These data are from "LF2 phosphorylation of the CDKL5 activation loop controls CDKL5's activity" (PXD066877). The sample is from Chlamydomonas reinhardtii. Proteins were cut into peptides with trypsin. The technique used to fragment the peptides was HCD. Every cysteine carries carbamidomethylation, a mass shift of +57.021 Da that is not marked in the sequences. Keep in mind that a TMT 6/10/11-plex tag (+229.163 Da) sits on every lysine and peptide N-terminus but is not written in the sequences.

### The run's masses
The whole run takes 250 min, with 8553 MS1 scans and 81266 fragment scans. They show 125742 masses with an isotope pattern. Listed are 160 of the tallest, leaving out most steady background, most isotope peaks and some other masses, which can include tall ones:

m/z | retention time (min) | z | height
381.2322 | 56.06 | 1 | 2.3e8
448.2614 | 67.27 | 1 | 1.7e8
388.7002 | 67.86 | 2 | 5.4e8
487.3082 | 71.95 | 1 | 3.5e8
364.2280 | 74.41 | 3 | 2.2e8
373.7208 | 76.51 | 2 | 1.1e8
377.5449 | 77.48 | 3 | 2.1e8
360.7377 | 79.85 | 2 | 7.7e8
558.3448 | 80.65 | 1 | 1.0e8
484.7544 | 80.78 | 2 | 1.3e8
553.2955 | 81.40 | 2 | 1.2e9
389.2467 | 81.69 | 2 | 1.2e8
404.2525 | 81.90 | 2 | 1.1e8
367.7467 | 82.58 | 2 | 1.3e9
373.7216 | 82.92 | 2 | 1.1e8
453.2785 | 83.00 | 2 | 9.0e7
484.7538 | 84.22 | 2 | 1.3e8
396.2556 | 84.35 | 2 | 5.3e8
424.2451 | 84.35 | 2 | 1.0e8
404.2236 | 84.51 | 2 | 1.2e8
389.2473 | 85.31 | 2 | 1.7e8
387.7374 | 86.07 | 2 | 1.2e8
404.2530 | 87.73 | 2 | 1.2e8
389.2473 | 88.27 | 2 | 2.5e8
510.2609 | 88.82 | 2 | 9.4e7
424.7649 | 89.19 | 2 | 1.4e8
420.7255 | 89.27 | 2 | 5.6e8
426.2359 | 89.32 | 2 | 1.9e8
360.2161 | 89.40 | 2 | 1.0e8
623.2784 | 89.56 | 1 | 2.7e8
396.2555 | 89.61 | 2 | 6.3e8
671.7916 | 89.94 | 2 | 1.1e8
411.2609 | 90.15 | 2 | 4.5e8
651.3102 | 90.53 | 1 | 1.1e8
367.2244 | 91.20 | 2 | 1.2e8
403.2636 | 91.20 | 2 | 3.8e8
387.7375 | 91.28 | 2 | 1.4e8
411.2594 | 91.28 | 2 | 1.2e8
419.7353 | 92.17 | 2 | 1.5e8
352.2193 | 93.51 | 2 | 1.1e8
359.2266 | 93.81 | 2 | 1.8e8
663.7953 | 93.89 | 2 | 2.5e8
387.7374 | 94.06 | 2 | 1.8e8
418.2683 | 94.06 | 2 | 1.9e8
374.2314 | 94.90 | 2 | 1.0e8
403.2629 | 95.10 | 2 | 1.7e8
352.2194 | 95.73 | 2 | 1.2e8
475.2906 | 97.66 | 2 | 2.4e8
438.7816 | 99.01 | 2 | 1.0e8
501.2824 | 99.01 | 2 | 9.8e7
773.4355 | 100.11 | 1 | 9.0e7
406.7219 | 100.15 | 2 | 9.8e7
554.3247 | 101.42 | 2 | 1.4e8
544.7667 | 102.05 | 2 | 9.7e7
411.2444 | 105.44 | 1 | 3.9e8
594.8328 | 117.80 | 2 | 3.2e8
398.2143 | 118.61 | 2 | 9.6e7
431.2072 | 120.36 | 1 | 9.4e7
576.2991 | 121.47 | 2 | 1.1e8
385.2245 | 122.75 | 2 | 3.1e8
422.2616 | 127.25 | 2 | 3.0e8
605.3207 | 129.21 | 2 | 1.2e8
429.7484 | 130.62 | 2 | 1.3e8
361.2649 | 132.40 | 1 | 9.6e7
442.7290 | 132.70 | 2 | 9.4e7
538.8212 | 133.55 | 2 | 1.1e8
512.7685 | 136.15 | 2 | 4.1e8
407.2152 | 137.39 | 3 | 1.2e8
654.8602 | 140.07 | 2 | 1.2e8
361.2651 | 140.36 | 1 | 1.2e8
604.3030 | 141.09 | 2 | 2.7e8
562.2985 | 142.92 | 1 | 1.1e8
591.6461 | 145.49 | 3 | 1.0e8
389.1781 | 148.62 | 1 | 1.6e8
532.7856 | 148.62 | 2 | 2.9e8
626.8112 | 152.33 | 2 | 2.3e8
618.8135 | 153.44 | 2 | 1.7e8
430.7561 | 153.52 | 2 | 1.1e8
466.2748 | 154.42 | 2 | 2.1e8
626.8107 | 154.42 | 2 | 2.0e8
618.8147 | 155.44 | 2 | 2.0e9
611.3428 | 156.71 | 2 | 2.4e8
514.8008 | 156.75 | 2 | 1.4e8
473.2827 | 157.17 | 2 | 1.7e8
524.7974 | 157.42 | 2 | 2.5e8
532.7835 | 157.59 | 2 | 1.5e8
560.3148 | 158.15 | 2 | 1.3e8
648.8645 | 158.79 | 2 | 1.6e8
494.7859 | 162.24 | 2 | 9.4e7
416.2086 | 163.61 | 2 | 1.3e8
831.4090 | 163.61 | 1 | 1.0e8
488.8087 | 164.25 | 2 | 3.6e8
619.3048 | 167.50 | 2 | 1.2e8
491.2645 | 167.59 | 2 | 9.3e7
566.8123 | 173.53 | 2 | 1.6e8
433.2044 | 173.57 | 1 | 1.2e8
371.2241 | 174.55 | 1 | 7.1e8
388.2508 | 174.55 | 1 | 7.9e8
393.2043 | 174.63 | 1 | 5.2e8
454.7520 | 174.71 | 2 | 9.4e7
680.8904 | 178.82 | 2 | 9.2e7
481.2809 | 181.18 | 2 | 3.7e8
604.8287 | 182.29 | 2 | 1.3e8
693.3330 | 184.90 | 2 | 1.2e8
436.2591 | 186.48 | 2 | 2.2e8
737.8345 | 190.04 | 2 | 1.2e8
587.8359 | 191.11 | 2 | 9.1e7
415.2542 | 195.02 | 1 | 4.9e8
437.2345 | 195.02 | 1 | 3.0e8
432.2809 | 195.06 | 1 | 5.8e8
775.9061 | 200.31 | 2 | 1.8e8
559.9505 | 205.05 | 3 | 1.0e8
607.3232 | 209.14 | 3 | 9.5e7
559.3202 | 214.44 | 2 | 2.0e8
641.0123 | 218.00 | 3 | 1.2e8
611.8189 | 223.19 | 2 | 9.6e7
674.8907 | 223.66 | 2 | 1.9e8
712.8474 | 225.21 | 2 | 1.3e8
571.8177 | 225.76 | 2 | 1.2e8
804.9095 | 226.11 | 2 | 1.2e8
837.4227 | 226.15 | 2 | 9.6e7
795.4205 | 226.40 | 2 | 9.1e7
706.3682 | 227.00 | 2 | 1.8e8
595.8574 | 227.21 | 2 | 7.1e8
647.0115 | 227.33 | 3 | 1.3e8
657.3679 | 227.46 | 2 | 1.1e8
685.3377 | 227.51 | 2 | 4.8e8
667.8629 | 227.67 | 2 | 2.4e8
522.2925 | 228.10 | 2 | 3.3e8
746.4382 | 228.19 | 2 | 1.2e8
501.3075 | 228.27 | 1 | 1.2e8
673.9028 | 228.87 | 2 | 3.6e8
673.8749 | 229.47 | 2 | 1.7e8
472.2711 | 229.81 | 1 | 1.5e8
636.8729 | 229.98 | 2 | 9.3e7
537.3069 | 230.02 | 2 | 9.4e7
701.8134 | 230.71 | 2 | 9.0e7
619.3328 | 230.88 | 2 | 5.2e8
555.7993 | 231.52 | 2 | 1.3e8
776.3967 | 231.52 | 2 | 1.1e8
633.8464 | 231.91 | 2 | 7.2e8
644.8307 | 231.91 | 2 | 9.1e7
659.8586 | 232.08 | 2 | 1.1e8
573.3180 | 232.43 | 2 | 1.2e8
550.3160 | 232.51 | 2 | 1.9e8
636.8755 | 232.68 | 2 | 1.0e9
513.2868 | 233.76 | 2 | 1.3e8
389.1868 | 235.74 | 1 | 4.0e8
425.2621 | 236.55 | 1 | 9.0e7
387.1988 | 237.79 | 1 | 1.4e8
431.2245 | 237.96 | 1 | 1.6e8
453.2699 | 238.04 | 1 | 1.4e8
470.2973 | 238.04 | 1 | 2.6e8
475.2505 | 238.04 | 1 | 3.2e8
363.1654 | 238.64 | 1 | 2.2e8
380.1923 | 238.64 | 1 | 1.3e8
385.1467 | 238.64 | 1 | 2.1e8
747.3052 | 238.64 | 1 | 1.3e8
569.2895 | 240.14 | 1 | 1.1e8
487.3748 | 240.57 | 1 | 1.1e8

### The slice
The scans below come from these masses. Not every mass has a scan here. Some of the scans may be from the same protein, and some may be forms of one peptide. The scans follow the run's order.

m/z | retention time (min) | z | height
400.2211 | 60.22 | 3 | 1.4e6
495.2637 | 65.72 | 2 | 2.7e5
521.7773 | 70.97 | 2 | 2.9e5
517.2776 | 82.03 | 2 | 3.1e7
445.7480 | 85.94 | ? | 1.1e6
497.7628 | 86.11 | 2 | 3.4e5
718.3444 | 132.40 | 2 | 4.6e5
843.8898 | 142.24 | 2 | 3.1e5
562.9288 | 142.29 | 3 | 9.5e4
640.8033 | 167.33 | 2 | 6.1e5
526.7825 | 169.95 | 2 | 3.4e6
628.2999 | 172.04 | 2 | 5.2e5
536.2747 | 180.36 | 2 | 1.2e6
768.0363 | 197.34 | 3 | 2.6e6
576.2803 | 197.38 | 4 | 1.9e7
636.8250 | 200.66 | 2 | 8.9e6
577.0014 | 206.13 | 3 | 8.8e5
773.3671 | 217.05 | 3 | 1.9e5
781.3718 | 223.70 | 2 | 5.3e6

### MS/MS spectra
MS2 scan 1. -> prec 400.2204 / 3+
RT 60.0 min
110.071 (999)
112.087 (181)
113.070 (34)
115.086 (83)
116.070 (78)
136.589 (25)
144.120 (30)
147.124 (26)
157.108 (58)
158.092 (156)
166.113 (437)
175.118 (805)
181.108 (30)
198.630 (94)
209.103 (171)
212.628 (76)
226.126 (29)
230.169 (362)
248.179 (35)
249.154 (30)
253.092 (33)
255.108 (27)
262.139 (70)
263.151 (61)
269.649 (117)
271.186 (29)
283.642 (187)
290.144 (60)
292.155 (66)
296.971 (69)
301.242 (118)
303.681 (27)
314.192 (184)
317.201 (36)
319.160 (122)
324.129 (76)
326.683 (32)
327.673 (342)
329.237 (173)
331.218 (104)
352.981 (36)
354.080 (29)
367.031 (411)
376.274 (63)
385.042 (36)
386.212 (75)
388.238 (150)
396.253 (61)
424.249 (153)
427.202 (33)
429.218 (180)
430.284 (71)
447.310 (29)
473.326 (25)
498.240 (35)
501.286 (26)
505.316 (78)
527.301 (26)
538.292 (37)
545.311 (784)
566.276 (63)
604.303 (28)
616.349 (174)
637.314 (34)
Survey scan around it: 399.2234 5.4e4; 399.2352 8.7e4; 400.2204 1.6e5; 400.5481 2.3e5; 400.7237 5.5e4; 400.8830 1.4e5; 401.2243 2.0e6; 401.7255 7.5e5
Leading candidate: VTDAHDRR (80%) or another sequence or form (20%)
From: Dynein axonemal heavy chain 7 (CHLRE_05g244250v5, A0A2K3DSC5), if the peptide is right
Interpreted peaks: 110.071 is Imm-H, 112.087 is Imm-R-NH3, 157.108 is y1-H2O, 158.092 is y1-NH3, 166.113 is y2^2, 175.118 is y1, 181.108 is int AH-CO, 209.103 is int AH, 230.169 is tag ion, 253.092 is int HD, 283.642 is y4-NH3^2, 292.155 is y4^2, 301.242 is a1, 314.192 is y2-NH3, 319.160 is y5-NH3^2, 324.129 is int DAH, 327.673 is y5^2, 329.237 is b1, 331.218 is y2, 427.202 is y7-NH3^2, 429.218 is y3-NH3, 430.284 is b2, 527.301 is b3-H2O, 545.311 is b3, 566.276 is y4-NH3, 616.349 is b4, 637.314 is y5-NH3

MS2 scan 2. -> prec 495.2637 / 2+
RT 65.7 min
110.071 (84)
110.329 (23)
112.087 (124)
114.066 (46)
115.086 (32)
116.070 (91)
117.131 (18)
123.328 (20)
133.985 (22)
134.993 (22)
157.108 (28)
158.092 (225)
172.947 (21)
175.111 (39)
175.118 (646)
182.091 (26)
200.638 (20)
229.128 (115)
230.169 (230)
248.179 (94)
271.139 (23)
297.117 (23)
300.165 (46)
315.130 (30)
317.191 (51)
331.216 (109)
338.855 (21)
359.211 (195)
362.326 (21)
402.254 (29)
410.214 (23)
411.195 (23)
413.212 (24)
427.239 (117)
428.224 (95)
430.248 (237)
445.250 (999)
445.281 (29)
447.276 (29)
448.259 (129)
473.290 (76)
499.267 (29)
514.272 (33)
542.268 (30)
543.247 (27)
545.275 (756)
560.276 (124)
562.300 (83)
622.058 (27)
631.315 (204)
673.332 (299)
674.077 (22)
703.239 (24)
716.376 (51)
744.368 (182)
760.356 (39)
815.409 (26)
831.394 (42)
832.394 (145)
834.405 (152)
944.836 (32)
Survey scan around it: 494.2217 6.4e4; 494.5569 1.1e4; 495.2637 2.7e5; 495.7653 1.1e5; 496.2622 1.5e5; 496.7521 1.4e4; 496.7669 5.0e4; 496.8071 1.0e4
Leading candidate: EADQAAR (95%)
From: Cilia-and flagella-associated protein 96 (CHLRE_03g146127v5, A8J2Y0)
Interpreted peaks: 112.087 is Imm-R-NH3, 157.108 is y1-H2O, 158.092 is y1-NH3, 175.118 is y1, 229.128 is y2-NH3, 230.169 is tag ion, 271.139 is int QAA, 300.165 is y3-NH3, 315.130 is int ADQ, 317.191 is y3, 331.216 is a1, 359.211 is b1, 402.254 is a2, 427.239 is y4-H2O, 428.224 is y4-NH3, 430.248 is b2, 445.250 is y4, 542.268 is y5-H2O, 543.247 is y5-NH3, 545.275 is b3, 560.276 is y5, 631.315 is y6, 673.332 is b4, 716.376 is a5, 744.368 is b5, 815.409 is b6

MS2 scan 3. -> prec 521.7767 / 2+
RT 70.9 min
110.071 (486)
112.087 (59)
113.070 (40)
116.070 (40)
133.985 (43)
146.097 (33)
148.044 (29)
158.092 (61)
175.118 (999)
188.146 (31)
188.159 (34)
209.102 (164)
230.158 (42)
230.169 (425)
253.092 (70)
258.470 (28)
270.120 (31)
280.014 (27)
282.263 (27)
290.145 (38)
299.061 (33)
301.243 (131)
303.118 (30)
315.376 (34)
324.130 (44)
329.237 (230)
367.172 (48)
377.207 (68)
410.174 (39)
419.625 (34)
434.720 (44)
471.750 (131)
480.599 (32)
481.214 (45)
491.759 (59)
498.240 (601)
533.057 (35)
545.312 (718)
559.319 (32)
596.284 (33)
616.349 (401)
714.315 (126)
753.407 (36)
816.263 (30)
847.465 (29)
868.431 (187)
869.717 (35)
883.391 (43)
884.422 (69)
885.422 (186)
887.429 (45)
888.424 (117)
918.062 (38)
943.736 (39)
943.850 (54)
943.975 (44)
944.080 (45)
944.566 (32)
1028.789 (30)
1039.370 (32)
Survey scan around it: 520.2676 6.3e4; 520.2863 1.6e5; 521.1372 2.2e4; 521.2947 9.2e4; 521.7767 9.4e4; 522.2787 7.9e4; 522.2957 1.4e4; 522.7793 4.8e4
Leading candidate: VTDAHDR (65%) or another sequence or form (35%)
From: Dynein axonemal heavy chain 7 (CHLRE_05g244250v5, A0A2K3DSC5), if the peptide is right
Interpreted peaks: 110.071 is Imm-H, 112.087 is Imm-R-NH3, 158.092 is y1-NH3, 175.118 is y1, 209.102 is int AH, 230.169 is tag ion, 253.092 is int HD, 290.145 is y2, 301.243 is a1, 324.130 is int DAH, 329.237 is b1, 377.207 is b5^2, 410.174 is y3-NH3, 434.720 is b6^2, 481.214 is y4-NH3, 498.240 is y4, 545.312 is b3, 616.349 is b4, 714.315 is y6, 753.407 is b5, 868.431 is b6

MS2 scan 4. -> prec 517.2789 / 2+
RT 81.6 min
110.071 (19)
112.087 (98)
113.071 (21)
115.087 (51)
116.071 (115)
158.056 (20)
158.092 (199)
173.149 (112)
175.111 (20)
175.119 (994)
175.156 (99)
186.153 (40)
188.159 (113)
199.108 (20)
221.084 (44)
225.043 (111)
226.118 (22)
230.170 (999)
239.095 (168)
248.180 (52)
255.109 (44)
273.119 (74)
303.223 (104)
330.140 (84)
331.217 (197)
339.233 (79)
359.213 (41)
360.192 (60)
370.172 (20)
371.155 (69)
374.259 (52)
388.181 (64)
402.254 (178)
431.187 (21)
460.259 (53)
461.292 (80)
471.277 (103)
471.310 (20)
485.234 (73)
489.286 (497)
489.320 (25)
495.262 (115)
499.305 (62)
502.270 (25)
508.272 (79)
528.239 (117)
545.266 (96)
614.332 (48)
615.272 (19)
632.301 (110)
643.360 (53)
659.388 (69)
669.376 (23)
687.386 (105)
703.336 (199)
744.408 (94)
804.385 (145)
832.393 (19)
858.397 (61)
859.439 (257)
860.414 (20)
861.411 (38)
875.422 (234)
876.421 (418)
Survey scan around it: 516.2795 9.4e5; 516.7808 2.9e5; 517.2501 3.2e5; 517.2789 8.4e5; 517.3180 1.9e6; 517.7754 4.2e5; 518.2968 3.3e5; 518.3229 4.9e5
Leading candidate: TASPTGDR (99%)
From: Cilia-and flagella-associated protein 96 (CHLRE_03g146127v5, A8J2Y0)
Interpreted peaks: 112.087 is Imm-R-NH3, 158.092 is y1-NH3, 175.119 is y1, 199.108 is int PT, 230.170 is tag ion, 273.119 is y2-NH3, 303.223 is a1, 330.140 is y3-NH3, 331.217 is b1, 371.155 is int PTGD, 374.259 is a2, 402.254 is b2, 431.187 is y4-NH3, 461.292 is a3, 471.277 is b3-H2O, 489.286 is b3, 508.272 is precursor-H2O^2, 528.239 is y5-NH3, 545.266 is y5, 615.272 is y6-NH3, 632.301 is y6, 659.388 is a5, 669.376 is b5-H2O, 687.386 is b5, 703.336 is y7, 744.408 is b6, 859.439 is b7

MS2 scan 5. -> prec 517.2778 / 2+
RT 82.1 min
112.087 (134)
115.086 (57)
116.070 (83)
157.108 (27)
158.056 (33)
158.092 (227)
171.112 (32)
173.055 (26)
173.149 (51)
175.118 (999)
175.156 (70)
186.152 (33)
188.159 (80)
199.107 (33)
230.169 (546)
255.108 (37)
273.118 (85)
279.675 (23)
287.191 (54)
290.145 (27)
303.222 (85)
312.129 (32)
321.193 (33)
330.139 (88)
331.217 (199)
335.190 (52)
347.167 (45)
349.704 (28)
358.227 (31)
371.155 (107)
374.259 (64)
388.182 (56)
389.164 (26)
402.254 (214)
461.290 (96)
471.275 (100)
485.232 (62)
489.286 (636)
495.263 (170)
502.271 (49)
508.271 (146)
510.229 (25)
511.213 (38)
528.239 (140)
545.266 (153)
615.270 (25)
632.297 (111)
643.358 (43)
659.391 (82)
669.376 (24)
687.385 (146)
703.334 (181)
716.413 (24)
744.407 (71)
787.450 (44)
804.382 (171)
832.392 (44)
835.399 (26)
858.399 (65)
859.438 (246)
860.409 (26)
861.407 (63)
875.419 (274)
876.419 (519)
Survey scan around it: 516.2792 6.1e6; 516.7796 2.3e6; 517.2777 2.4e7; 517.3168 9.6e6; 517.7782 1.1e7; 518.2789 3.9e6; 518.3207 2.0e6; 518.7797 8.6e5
The same precursor as scan 4. The peaks in common include that scan's b3, b5, b6, b7, y1, y5, y6 and y7.
Leading candidate: TASPTGDR (99%)
From: Cilia-and flagella-associated protein 96 (CHLRE_03g146127v5, A8J2Y0)
Interpreted peaks: 112.087 is Imm-R-NH3, 157.108 is y1-H2O, 158.092 is y1-NH3, 171.112 is int PT-CO, 173.055 is int GD, 175.118 is y1, 199.107 is int PT, 230.169 is tag ion, 273.118 is y2-NH3, 290.145 is y2, 303.222 is a1, 330.139 is y3-NH3, 331.217 is b1, 347.167 is y3, 371.155 is int PTGD, 374.259 is a2, 402.254 is b2, 461.290 is a3, 471.275 is b3-H2O, 489.286 is b3, 508.271 is precursor-H2O^2, 528.239 is y5-NH3, 545.266 is y5, 615.270 is y6-NH3, 632.297 is y6, 659.391 is a5, 669.376 is b5-H2O, 687.385 is b5, 703.334 is y7, 716.413 is a6, 744.407 is b6, 859.438 is b7

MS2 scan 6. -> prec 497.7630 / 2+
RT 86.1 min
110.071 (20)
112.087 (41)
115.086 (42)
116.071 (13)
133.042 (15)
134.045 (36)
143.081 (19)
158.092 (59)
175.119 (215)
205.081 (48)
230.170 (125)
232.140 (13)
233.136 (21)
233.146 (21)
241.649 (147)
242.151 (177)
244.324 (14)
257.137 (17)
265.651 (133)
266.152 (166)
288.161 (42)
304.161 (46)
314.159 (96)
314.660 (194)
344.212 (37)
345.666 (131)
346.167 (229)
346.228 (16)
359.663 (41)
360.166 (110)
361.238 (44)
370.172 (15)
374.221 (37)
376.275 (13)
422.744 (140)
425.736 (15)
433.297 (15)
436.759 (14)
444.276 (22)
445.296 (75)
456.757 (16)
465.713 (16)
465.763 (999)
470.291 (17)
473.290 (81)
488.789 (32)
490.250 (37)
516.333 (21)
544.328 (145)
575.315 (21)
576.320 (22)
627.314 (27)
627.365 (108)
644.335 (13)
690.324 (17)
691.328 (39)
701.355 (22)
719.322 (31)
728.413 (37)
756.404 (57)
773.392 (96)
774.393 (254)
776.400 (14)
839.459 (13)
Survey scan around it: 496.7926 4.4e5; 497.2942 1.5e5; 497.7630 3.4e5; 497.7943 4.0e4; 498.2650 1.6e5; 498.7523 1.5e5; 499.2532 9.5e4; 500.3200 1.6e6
Leading candidate: GSVAM(+15.99)ER (70%) or another sequence or form (30%)
From: Uncharacterized protein (CHLRE_15g641451v5, A0A2K3CWV5), if the peptide is right
Interpreted peaks: 112.087 is Imm-R-NH3, 158.092 is y1-NH3, 175.119 is y1, 230.170 is tag ion, 304.161 is y2, 345.666 is y6-H2O^2, 346.228 is a2, 374.221 is b2, 445.296 is a3, 465.763 is precursor-CH4SO^2, 473.290 is b3, 516.333 is a4, 544.328 is b4, 627.365 is b5-CH4SO, 644.335 is y6-CH4SO, 690.324 is y6-H2O, 756.404 is b6-CH4SO

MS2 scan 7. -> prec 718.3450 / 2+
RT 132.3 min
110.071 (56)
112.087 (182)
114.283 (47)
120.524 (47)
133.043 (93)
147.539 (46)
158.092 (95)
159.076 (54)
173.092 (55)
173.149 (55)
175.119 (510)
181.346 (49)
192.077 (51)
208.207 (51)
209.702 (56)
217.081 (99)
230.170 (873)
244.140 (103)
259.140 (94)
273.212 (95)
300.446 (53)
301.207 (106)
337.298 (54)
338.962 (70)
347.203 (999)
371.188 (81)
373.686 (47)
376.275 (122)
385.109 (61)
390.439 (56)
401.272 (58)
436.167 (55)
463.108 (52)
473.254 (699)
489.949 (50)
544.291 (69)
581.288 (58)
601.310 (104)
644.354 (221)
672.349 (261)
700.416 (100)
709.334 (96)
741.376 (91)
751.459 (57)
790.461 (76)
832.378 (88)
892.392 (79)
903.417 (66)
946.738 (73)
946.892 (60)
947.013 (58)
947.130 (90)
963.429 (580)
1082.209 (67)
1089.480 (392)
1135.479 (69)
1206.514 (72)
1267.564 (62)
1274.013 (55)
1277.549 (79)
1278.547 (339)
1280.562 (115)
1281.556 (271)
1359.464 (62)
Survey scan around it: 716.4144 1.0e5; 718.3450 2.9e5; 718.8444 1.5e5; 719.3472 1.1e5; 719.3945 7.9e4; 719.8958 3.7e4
Leading candidate: AGDAGACAADATR (99%)
From: CUB domain-containing protein (CHLRE_02g094600v5, A0A2K3E1H0)
Interpreted peaks: 112.087 is Imm-R-NH3, 133.043 is Imm-C(cam), 158.092 is y1-NH3, 173.092 is int AT, 175.119 is y1, 230.170 is tag ion, 259.140 is y2-NH3, 273.212 is a1, 301.207 is b1, 347.203 is y3, 473.254 is b3, 544.291 is b4, 601.310 is b5, 644.354 is a6, 672.349 is b6, 709.334 is precursor-H2O^2, 832.378 is b7, 892.392 is y9, 903.417 is b8, 963.429 is y10, 1089.480 is b10, 1135.479 is y12

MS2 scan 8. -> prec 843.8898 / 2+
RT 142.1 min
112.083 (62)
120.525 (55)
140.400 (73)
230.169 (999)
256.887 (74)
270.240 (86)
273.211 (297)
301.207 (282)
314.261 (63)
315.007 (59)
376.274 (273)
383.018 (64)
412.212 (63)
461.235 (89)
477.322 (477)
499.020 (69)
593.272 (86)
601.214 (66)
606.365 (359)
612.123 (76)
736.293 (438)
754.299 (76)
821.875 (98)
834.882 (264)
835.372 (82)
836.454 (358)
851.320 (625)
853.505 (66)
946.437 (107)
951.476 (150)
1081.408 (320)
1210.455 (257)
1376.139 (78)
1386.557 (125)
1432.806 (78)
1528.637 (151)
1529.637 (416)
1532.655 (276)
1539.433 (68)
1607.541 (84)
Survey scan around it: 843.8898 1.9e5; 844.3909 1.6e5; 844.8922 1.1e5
Leading candidate: ACCDDTEETK (99%)
From: Choline transporter-like protein (CHLRE_01g021500v5, A0A2K3E635)
Interpreted peaks: 230.169 is tag ion, 273.211 is a1, 301.207 is b1, 376.274 is y1, 461.235 is b2, 477.322 is y2, 593.272 is a3, 606.365 is y3, 736.293 is b4, 834.882 is precursor-H2O^2, 835.372 is precursor-NH3^2, 836.454 is y5, 851.320 is b5, 951.476 is y6, 1081.408 is b7, 1210.455 is b8, 1386.557 is y9

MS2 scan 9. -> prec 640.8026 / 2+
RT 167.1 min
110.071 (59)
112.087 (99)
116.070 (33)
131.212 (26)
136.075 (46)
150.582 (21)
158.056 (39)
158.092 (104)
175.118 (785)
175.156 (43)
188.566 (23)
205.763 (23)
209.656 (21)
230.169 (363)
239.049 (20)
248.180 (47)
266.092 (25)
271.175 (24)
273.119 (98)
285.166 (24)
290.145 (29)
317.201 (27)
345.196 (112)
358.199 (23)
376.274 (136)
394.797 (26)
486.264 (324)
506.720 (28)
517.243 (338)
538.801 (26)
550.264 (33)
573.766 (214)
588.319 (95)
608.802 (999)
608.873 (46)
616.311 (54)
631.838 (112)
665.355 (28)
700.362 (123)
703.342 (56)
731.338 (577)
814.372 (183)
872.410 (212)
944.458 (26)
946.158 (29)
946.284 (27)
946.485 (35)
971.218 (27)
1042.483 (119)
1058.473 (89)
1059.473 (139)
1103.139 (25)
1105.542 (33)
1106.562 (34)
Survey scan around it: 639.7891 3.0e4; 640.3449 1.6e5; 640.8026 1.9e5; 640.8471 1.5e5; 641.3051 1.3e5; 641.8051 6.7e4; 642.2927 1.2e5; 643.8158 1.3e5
Leading candidate: DGDVDM(+15.99)LDR (75%) or another sequence or form (25%)
From: Carbonic anhydrase (Cah6, Q6S7R9), if the peptide is right
Interpreted peaks: 112.087 is Imm-R-NH3, 158.092 is y1-NH3, 175.118 is y1, 230.169 is tag ion, 273.119 is y2-NH3, 290.145 is y2, 317.201 is a1, 345.196 is b1, 486.264 is y4-CH4SO, 517.243 is b3, 550.264 is y4, 588.319 is a4, 608.802 is precursor-CH4SO^2, 616.311 is b4, 700.362 is y6-CH4SO, 703.342 is a5, 731.338 is b5, 814.372 is b6-CH4SO, 872.410 is y8-CH4SO, 1042.483 is b8-CH4SO

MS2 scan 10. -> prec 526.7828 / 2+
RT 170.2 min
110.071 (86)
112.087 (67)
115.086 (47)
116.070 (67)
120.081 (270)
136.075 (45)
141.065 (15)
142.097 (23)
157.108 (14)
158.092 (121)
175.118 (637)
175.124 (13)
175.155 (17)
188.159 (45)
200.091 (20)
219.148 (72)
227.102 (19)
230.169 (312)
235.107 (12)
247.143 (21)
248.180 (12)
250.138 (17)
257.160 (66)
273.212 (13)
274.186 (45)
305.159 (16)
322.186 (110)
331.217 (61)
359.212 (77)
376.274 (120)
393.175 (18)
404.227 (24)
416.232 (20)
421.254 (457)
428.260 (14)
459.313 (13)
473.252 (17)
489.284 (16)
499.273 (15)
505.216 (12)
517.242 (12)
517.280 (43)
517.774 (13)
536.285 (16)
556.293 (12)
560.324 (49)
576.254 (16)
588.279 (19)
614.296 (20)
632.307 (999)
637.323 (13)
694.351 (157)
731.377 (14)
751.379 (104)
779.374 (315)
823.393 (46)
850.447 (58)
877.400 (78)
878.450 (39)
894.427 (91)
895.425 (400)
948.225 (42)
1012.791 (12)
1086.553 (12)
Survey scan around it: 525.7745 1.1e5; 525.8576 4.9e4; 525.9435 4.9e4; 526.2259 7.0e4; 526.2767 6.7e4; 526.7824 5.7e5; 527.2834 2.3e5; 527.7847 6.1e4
Leading candidate: EGTDFVR (99%)
From: UDP-arabinopyranose mutase (EZY11, A2PZC2)
Interpreted peaks: 112.087 is Imm-R-NH3, 120.081 is Imm-F, 157.108 is y1-H2O, 158.092 is y1-NH3, 175.118 is y1, 219.148 is int FV-CO, 230.169 is tag ion, 247.143 is int FV, 257.160 is y2-NH3, 274.186 is y2, 331.217 is a1, 359.212 is b1, 404.227 is y3-NH3, 416.232 is b2, 421.254 is y3, 489.284 is a3, 499.273 is b3-H2O, 517.280 is b3, 517.774 is precursor-H2O^2, 536.285 is y4, 614.296 is b4-H2O, 632.307 is b4, 637.323 is y5, 694.351 is y6, 751.379 is a5, 779.374 is b5, 850.447 is a6, 878.450 is b6

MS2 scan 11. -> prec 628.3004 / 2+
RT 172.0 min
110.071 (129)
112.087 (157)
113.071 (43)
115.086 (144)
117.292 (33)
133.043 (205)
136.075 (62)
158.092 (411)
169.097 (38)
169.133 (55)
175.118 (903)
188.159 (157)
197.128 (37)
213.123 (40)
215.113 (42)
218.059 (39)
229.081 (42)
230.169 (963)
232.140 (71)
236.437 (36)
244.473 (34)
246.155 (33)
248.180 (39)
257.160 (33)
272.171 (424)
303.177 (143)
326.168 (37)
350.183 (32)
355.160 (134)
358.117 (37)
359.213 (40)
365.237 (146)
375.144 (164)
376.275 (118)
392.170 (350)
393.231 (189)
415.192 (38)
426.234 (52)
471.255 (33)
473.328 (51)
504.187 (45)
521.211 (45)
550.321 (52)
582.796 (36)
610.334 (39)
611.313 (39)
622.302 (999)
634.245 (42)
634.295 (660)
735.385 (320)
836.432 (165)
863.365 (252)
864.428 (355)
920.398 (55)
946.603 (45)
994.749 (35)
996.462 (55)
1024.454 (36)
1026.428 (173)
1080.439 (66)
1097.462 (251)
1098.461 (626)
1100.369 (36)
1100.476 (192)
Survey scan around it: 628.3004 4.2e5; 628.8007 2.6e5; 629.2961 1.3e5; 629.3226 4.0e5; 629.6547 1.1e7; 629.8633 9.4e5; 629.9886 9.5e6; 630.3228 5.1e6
Leading candidate: YGGDLECGR (99%)
From: tRNA-uridine aminocarboxypropyltransferase (CHLRE_12g541150v5, A0A2K3D6X3)
Interpreted peaks: 112.087 is Imm-R-NH3, 133.043 is Imm-C(cam), 136.075 is Imm-Y, 158.092 is y1-NH3, 175.118 is y1, 215.113 is y2-NH3, 218.059 is int CG, 230.169 is tag ion, 232.140 is y2, 365.237 is a1, 375.144 is y3-NH3, 392.170 is y3, 393.231 is b1, 504.187 is y4-NH3, 521.211 is y4, 622.302 is b4, 634.295 is y5, 735.385 is b5, 836.432 is a6, 863.365 is y8, 864.428 is b6, 996.462 is a7, 1024.454 is b7

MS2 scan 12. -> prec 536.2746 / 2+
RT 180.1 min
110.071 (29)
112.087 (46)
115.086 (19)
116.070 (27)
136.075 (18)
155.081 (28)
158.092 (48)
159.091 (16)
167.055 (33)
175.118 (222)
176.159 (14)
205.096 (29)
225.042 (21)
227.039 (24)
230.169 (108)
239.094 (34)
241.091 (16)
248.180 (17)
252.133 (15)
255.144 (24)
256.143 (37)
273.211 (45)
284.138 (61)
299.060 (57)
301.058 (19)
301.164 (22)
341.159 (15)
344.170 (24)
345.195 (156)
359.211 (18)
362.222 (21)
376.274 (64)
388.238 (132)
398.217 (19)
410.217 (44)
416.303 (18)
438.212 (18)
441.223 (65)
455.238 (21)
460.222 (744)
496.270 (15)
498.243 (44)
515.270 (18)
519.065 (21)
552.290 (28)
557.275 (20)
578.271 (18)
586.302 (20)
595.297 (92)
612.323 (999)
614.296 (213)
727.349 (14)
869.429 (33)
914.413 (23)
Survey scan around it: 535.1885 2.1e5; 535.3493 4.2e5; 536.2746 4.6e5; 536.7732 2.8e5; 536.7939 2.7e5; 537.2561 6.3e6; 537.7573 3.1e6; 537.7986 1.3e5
Leading candidate: DDPGPWR (99%)
From: Dynein axonemal heavy chain 7 (CHLRE_05g244250v5, A0A2K3DSC5)
Interpreted peaks: 112.087 is Imm-R-NH3, 155.081 is int PG, 158.092 is y1-NH3, 159.091 is Imm-W, 175.118 is y1, 230.169 is tag ion, 252.133 is int PGP, 256.143 is int PW-CO, 284.138 is int PW, 341.159 is int GPW, 344.170 is y2-NH3, 345.195 is b1, 438.212 is int PGPW, 441.223 is y3-NH3, 460.222 is b2, 498.243 is y4-NH3, 515.270 is y4, 557.275 is b3, 586.302 is a4, 595.297 is y5-NH3, 612.323 is y5, 614.296 is b4, 727.349 is y6

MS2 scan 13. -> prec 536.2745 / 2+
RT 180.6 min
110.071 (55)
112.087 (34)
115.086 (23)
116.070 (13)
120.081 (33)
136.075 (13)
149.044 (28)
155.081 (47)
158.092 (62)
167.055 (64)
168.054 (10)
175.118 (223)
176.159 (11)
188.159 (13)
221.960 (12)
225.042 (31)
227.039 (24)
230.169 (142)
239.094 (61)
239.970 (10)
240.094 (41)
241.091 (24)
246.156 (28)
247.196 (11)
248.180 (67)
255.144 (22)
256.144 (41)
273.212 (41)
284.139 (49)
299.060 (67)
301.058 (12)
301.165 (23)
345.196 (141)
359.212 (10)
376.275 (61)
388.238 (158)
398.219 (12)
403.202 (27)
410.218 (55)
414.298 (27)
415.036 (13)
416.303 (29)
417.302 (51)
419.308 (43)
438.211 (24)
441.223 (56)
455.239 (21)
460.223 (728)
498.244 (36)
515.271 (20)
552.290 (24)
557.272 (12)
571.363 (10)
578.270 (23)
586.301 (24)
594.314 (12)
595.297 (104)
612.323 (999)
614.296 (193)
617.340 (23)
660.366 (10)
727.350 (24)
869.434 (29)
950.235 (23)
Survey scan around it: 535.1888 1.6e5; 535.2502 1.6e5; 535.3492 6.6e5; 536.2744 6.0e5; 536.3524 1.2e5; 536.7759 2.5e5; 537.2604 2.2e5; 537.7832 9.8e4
Same precursor as scan 12. The peaks in common include scan 12's b1, b2, b3, b4, y1, y4, y5 and y6.
Leading candidate: DDPGPWR (95%)
From: Dynein axonemal heavy chain 7 (CHLRE_05g244250v5, A0A2K3DSC5)
Interpreted peaks: 112.087 is Imm-R-NH3, 155.081 is int PG, 158.092 is y1-NH3, 175.118 is y1, 230.169 is tag ion, 256.144 is int PW-CO, 284.139 is int PW, 345.196 is b1, 438.211 is int PGPW, 441.223 is y3-NH3, 460.223 is b2, 498.244 is y4-NH3, 515.271 is y4, 557.272 is b3, 586.301 is a4, 595.297 is y5-NH3, 612.323 is y5, 614.296 is b4, 727.350 is y6

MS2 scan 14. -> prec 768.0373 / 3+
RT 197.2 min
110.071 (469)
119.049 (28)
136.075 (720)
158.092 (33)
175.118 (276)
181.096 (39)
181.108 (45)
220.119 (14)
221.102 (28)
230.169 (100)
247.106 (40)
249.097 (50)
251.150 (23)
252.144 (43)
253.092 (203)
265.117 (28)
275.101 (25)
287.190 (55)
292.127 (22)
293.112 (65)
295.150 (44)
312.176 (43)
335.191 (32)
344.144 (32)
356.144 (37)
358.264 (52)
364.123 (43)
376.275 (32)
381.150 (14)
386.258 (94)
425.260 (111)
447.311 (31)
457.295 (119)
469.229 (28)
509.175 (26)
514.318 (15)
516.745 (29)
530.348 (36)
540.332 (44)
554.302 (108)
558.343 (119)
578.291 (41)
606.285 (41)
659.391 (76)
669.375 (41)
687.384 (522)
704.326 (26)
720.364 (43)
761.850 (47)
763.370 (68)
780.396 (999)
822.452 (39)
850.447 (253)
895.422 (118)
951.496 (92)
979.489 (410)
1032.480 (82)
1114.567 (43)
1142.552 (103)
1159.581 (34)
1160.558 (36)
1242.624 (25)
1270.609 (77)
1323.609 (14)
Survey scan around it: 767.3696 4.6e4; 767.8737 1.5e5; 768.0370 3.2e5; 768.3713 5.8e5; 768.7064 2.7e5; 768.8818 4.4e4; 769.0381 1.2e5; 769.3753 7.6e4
Leading candidate: GVATEYEYQHDPEELHR (99%)
From: Cilia-and flagella-associated protein 96 (CHLRE_03g146127v5, A8J2Y0)
Interpreted peaks: 110.071 is Imm-H, 136.075 is Imm-Y, 158.092 is y1-NH3, 175.118 is y1, 230.169 is tag ion, 251.150 is int LH, 253.092 is int HD, 265.117 is int EY-CO, 275.101 is int EY-H2O, 287.190 is b1, 292.127 is int YQ, 293.112 is int EY, 295.150 is y2-NH3, 312.176 is y2, 356.144 is int PEE, 358.264 is a2, 381.150 is int QHD, 386.258 is b2, 425.260 is y3, 457.295 is b3, 469.229 is int PEEL, 516.745 is y8^2, 530.348 is a4, 540.332 is b4-H2O, 554.302 is y4, 558.343 is b4, 606.285 is int PEELH, 659.391 is a5, 669.375 is b5-H2O, 687.384 is b5, 761.850 is b11^2, 763.370 is y6-NH3, 780.396 is y6, 822.452 is a6, 850.447 is b6, 895.422 is y7, 951.496 is a7, 979.489 is b7, 1032.480 is y8, 1142.552 is b8, 1270.609 is b9, 1323.609 is y10

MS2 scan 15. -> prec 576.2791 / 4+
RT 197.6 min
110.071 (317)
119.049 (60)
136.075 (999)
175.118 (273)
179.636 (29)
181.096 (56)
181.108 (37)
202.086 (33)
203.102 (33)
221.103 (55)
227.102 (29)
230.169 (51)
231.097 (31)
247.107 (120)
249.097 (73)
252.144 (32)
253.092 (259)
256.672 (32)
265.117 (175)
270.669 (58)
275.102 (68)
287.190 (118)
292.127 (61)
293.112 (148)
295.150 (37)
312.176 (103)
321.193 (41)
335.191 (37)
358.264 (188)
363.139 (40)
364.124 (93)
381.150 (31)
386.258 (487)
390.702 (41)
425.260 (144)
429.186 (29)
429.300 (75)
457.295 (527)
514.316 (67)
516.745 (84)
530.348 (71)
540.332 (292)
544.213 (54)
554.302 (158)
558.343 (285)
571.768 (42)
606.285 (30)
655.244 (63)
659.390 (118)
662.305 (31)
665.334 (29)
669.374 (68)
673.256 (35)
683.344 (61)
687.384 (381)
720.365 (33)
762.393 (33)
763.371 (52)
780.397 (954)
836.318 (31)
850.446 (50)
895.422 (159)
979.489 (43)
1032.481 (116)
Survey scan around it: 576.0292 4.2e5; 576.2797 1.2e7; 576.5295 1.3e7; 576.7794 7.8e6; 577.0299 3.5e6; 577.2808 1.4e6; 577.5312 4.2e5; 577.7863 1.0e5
The same neutral mass as scan 14, in a different charge state and at about the same time. The peaks in common include that scan's y1, y2, y3, y4, y6, y7, y8 and y8^2.
Leading candidate: GVATEYEYQHDPEELHR (99%)
From: Cilia-and flagella-associated protein 96 (CHLRE_03g146127v5, A8J2Y0)
Interpreted peaks: 110.071 is Imm-H, 136.075 is Imm-Y, 175.118 is y1, 203.102 is int TE-CO, 227.102 is int PE, 230.169 is tag ion, 231.097 is int TE, 253.092 is int HD, 265.117 is int EY-CO, 275.102 is int EY-H2O, 287.190 is b1, 292.127 is int YQ, 293.112 is int EY, 295.150 is y2-NH3, 312.176 is y2, 358.264 is a2, 381.150 is int QHD, 386.258 is b2, 390.702 is y6^2, 425.260 is y3, 429.186 is int YQH, 429.300 is a3, 457.295 is b3, 516.745 is y8^2, 530.348 is a4, 540.332 is b4-H2O, 544.213 is int YQHD, 554.302 is y4, 558.343 is b4, 571.768 is precursor-H2O^4, 606.285 is int PEELH, 659.390 is a5, 662.305 is y10^2, 665.334 is y5-H2O, 669.374 is b5-H2O, 683.344 is y5, 687.384 is b5, 762.393 is y6-H2O, 763.371 is y6-NH3, 780.397 is y6, 850.446 is b6, 895.422 is y7, 979.489 is b7, 1032.481 is y8

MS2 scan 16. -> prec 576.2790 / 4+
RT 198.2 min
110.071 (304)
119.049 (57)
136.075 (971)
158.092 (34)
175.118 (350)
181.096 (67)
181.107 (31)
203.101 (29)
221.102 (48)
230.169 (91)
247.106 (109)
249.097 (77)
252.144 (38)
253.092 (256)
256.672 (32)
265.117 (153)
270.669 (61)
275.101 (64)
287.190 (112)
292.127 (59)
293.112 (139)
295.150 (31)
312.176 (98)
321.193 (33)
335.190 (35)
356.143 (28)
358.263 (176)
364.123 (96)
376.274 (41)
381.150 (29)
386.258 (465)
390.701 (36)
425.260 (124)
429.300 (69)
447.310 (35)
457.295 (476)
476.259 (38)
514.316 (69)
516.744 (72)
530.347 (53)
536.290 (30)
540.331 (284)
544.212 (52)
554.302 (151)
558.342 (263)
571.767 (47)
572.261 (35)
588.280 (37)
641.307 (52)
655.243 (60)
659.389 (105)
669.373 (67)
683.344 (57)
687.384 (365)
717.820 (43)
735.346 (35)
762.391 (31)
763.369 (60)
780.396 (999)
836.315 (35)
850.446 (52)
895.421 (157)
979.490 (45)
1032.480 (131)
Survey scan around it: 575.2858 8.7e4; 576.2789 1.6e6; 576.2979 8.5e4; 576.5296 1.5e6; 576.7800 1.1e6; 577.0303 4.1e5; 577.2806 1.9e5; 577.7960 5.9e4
The same precursor as scan 15. The peaks in common include scan 15's y3, y4, y5, y6, y6^2, y7, y8 and y8^2.
Leading candidate: GVATEYEYQHDPEELHR (99%)
From: Cilia-and flagella-associated protein 96 (CHLRE_03g146127v5, A8J2Y0)
Interpreted peaks: 110.071 is Imm-H, 136.075 is Imm-Y, 158.092 is y1-NH3, 175.118 is y1, 230.169 is tag ion, 253.092 is int HD, 265.117 is int EY-CO, 275.101 is int EY-H2O, 287.190 is b1, 292.127 is int YQ, 293.112 is int EY, 295.150 is y2-NH3, 312.176 is y2, 356.143 is int PEE, 358.263 is a2, 381.150 is int QHD, 386.258 is b2, 390.701 is y6^2, 425.260 is y3, 429.300 is a3, 457.295 is b3, 516.744 is y8^2, 530.347 is a4, 536.290 is y4-H2O, 540.331 is b4-H2O, 544.212 is int YQHD, 554.302 is y4, 558.342 is b4, 572.261 is y9-NH3^2, 659.389 is a5, 669.373 is b5-H2O, 683.344 is y5, 687.384 is b5, 717.820 is y11-H2O^2, 762.391 is y6-H2O, 763.369 is y6-NH3, 780.396 is y6, 850.446 is b6, 895.421 is y7, 979.490 is b7, 1032.480 is y8

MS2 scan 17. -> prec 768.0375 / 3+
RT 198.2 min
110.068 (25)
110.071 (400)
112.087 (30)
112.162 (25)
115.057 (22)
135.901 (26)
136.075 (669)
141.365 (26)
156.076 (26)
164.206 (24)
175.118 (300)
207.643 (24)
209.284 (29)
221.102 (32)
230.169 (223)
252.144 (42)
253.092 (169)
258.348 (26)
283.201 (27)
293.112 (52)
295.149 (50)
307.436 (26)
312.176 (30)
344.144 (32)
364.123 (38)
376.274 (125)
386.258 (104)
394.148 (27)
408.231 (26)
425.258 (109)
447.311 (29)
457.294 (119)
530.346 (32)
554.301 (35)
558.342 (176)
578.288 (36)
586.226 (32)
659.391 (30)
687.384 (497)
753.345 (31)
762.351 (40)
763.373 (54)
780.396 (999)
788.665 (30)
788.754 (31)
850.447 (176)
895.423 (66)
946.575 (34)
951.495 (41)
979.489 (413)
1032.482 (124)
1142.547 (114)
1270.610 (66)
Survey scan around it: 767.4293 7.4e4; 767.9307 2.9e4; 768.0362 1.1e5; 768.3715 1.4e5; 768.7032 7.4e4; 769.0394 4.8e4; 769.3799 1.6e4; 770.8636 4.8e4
Same precursor as scan 14. The peaks in common include that scan's b9, y1, y2, y3, y4, y6, y7 and y8.
Leading candidate: GVATEYEYQHDPEELHR (99%)
From: Cilia-and flagella-associated protein 96 (CHLRE_03g146127v5, A8J2Y0)
Interpreted peaks: 110.071 is Imm-H, 112.087 is Imm-R-NH3, 136.075 is Imm-Y, 175.118 is y1, 230.169 is tag ion, 253.092 is int HD, 293.112 is int EY, 295.149 is y2-NH3, 312.176 is y2, 386.258 is b2, 408.231 is y3-NH3, 425.258 is y3, 457.294 is b3, 530.346 is a4, 554.301 is y4, 558.342 is b4, 659.391 is a5, 687.384 is b5, 762.351 is precursor-NH3^3, 763.373 is y6-NH3, 780.396 is y6, 850.447 is b6, 895.423 is y7, 951.495 is a7, 979.489 is b7, 1032.482 is y8, 1142.547 is b8, 1270.610 is b9

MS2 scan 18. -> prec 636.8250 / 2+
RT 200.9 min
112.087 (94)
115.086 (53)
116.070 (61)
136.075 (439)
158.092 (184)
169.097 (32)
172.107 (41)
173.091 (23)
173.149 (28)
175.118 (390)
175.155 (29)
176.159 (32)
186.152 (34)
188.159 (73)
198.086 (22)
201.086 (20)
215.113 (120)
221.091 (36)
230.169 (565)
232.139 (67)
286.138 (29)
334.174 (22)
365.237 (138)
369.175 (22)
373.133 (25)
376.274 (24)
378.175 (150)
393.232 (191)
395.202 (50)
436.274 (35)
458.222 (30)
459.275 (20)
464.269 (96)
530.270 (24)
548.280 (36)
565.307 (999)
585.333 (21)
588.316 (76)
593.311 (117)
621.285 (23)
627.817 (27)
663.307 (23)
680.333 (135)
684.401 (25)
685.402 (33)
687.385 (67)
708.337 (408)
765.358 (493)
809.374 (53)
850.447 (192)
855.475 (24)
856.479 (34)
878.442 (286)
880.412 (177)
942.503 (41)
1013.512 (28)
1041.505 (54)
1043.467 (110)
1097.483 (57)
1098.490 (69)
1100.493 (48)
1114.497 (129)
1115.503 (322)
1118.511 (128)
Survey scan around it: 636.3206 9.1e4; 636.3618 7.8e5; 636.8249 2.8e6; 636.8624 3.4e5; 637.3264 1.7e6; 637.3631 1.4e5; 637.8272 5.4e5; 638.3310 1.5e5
Leading candidate: YAEDGLYGR (99%)
From: Choline transporter-like protein (CHLRE_01g021500v5, A0A2K3E635)
Interpreted peaks: 112.087 is Imm-R-NH3, 136.075 is Imm-Y, 158.092 is y1-NH3, 173.091 is int AE-CO, 175.118 is y1, 201.086 is int AE, 215.113 is y2-NH3, 221.091 is int YG, 230.169 is tag ion, 232.139 is y2, 286.138 is int DGL, 334.174 is int GLY, 365.237 is a1, 373.133 is int AEDG, 378.175 is y3-NH3, 393.232 is b1, 395.202 is y3, 436.274 is a2, 464.269 is b2, 548.280 is y5-NH3, 565.307 is y5, 593.311 is b3, 627.817 is precursor-H2O^2, 663.307 is y6-NH3, 680.333 is y6, 708.337 is b4, 765.358 is b5, 809.374 is y7, 850.447 is a6, 878.442 is b6, 880.412 is y8, 1013.512 is a7, 1041.505 is b7
Probable co-eluting peptide: TGAEVPALER, charge 2, m/z 636.36; its peaks: 459.275 is b3, 585.333 is y5, 588.316 is b4, 684.401 is y6, 687.385 is b5, 855.475 is b7

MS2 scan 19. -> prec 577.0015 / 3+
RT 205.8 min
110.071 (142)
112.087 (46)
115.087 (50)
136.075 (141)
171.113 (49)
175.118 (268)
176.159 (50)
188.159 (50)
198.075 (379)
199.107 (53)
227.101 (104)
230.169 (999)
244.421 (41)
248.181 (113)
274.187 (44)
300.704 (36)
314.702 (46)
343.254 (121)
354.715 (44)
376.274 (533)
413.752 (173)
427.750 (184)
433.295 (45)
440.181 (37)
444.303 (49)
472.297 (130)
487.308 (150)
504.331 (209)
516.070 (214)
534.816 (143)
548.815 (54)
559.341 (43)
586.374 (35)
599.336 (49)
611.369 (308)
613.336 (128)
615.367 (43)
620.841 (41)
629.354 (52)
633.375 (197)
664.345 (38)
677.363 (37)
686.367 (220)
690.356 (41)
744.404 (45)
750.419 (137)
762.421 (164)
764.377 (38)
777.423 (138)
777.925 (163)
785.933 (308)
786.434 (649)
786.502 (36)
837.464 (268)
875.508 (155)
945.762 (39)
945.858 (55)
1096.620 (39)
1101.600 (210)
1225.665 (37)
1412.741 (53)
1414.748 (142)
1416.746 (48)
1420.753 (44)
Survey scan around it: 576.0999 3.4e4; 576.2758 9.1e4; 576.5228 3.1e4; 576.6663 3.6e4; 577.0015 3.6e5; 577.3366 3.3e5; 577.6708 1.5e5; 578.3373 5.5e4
Leading candidate: LERPELEEQK (99%)
From: Dynein axonemal heavy chain 7 (CHLRE_05g244250v5, A0A2K3DSC5)
Interpreted peaks: 112.087 is Imm-R-NH3, 230.169 is tag ion, 314.702 is b3^2, 343.254 is b1, 354.715 is b4-NH3^2, 376.274 is y1, 427.750 is b5^2, 444.303 is a2, 472.297 is b2, 487.308 is y2-NH3, 504.331 is y2, 548.815 is b7^2, 611.369 is b3-NH3, 613.336 is b8^2, 615.367 is y3-H2O, 620.841 is y8-NH3^2, 629.354 is y8^2, 633.375 is y3, 677.363 is b9^2, 744.404 is y4-H2O, 762.421 is y4, 837.464 is b5-NH3, 875.508 is y5, 1096.620 is b7, 1101.600 is y7, 1225.665 is b8

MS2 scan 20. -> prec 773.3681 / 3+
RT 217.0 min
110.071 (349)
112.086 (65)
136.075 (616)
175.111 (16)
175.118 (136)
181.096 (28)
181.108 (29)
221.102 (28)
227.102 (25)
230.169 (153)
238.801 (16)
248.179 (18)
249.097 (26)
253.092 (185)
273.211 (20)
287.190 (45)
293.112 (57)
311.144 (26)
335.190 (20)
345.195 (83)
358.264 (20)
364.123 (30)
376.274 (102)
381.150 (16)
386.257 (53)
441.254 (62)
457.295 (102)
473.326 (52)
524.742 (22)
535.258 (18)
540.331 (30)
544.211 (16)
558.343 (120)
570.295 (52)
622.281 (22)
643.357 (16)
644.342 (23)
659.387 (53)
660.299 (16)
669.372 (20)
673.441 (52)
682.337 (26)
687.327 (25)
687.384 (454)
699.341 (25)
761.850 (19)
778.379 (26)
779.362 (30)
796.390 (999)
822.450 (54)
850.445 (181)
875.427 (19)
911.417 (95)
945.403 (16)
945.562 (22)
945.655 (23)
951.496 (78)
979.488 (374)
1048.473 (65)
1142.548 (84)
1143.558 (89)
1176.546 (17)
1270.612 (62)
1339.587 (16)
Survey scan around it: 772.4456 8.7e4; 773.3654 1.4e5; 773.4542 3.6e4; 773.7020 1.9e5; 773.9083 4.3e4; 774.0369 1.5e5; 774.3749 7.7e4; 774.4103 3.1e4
Relative to scan 17, the neutral mass is about 15.99 Da heavier. The peaks in common include that scan's b3, b4, b5, b6, b7, b8, b9 and y1. Shifted by that mass: scan 17's y3 to 441.254, y4 to 570.295, y6 to 796.390, y7 to 911.417, y8 to 1048.473.
Leading candidate: GVATEYEYQHDPEELH(+15.99)R (75%) or another sequence or form (25%)
From: Cilia-and flagella-associated protein 96 (CHLRE_03g146127v5, A8J2Y0), if the peptide is right
Interpreted peaks: 110.071 is Imm-H, 112.086 is Imm-R-NH3, 136.075 is Imm-Y, 175.118 is y1, 227.102 is int PE, 230.169 is tag ion, 253.092 is int HD, 287.190 is b1, 293.112 is int EY, 311.144 is y2-NH3, 358.264 is a2, 381.150 is int QHD, 386.257 is b2, 441.254 is y3, 457.295 is b3, 524.742 is y8^2, 540.331 is b4-H2O, 544.211 is int YQHD, 558.343 is b4, 570.295 is y4, 622.281 is int PEELH(+15.99), 659.387 is a5, 669.372 is b5-H2O, 687.384 is b5, 699.341 is y5, 761.850 is b11^2, 778.379 is y6-H2O, 779.362 is y6-NH3, 796.390 is y6, 822.450 is a6, 850.445 is b6, 911.417 is y7, 951.496 is a7, 979.488 is b7, 1048.473 is y8, 1142.548 is b8, 1143.558 is b8 iso1, 1270.612 is b9, 1339.587 is y10

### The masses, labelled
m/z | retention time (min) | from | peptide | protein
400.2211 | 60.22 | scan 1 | VTDAHDRR (uncertain) | Dynein axonemal heavy chain 7 (A0A2K3DSC5), if the peptide is right
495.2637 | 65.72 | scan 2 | EADQAAR | Cilia-and flagella-associated protein 96 (A8J2Y0)
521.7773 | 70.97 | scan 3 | VTDAHDR (uncertain) | Dynein axonemal heavy chain 7 (A0A2K3DSC5), if the peptide is right
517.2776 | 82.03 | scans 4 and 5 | TASPTGDR | Cilia-and flagella-associated protein 96 (A8J2Y0)
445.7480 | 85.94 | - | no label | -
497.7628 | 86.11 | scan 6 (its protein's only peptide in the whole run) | GSVAM(+15.99)ER (uncertain) | Uncharacterized protein (A0A2K3CWV5), if the peptide is right (rests on one peptide)
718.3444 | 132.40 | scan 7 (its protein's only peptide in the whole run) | AGDAGACAADATR | CUB domain-containing protein (A0A2K3E1H0) (rests on one peptide)
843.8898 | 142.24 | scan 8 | ACCDDTEETK | Choline transporter-like protein (A0A2K3E635)
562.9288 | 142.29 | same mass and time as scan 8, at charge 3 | ACCDDTEETK | Choline transporter-like protein (A0A2K3E635)
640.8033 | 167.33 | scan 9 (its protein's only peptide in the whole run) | DGDVDM(+15.99)LDR (uncertain) | Cah6, if the peptide is right (rests on one peptide)
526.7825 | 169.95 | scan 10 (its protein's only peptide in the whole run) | EGTDFVR | EZY11 (rests on one peptide)
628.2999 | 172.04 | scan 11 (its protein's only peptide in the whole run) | YGGDLECGR | tRNA-uridine aminocarboxypropyltransferase (A0A2K3D6X3) (rests on one peptide)
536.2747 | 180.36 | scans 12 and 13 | DDPGPWR | Dynein axonemal heavy chain 7 (A0A2K3DSC5)
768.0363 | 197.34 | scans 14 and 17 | GVATEYEYQHDPEELHR | Cilia-and flagella-associated protein 96 (A8J2Y0)
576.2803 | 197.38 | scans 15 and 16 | GVATEYEYQHDPEELHR | Cilia-and flagella-associated protein 96 (A8J2Y0)
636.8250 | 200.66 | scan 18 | YAEDGLYGR | Choline transporter-like protein (A0A2K3E635)
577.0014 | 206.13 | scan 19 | LERPELEEQK | Dynein axonemal heavy chain 7 (A0A2K3DSC5)
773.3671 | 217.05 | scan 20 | GVATEYEYQHDPEELH(+15.99)R (uncertain) | Cilia-and flagella-associated protein 96 (A8J2Y0), if the peptide is right
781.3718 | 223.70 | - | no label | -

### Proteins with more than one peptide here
- Scans 2, 4, 5, 14, 15, 16 and 17: 3 peptides of Cilia-and flagella-associated protein 96 (CHLRE_03g146127v5, A8J2Y0). These scans cover residues 41-48, 177-193 and 201-207 of its 345 residues. Scan 20 may belong here too.
- Scans 8 and 18: 2 peptides of Choline transporter-like protein (CHLRE_01g021500v5, A0A2K3E635). These scans cover residues 2-11 and 135-143 of its 803 residues.
- Scans 12, 13 and 19: 2 peptides of Dynein axonemal heavy chain 7 (CHLRE_05g244250v5, A0A2K3DSC5). These scans cover residues 3398-3407 and 3628-3634 of its 4309 residues. Scans 1 and 3 may belong here too.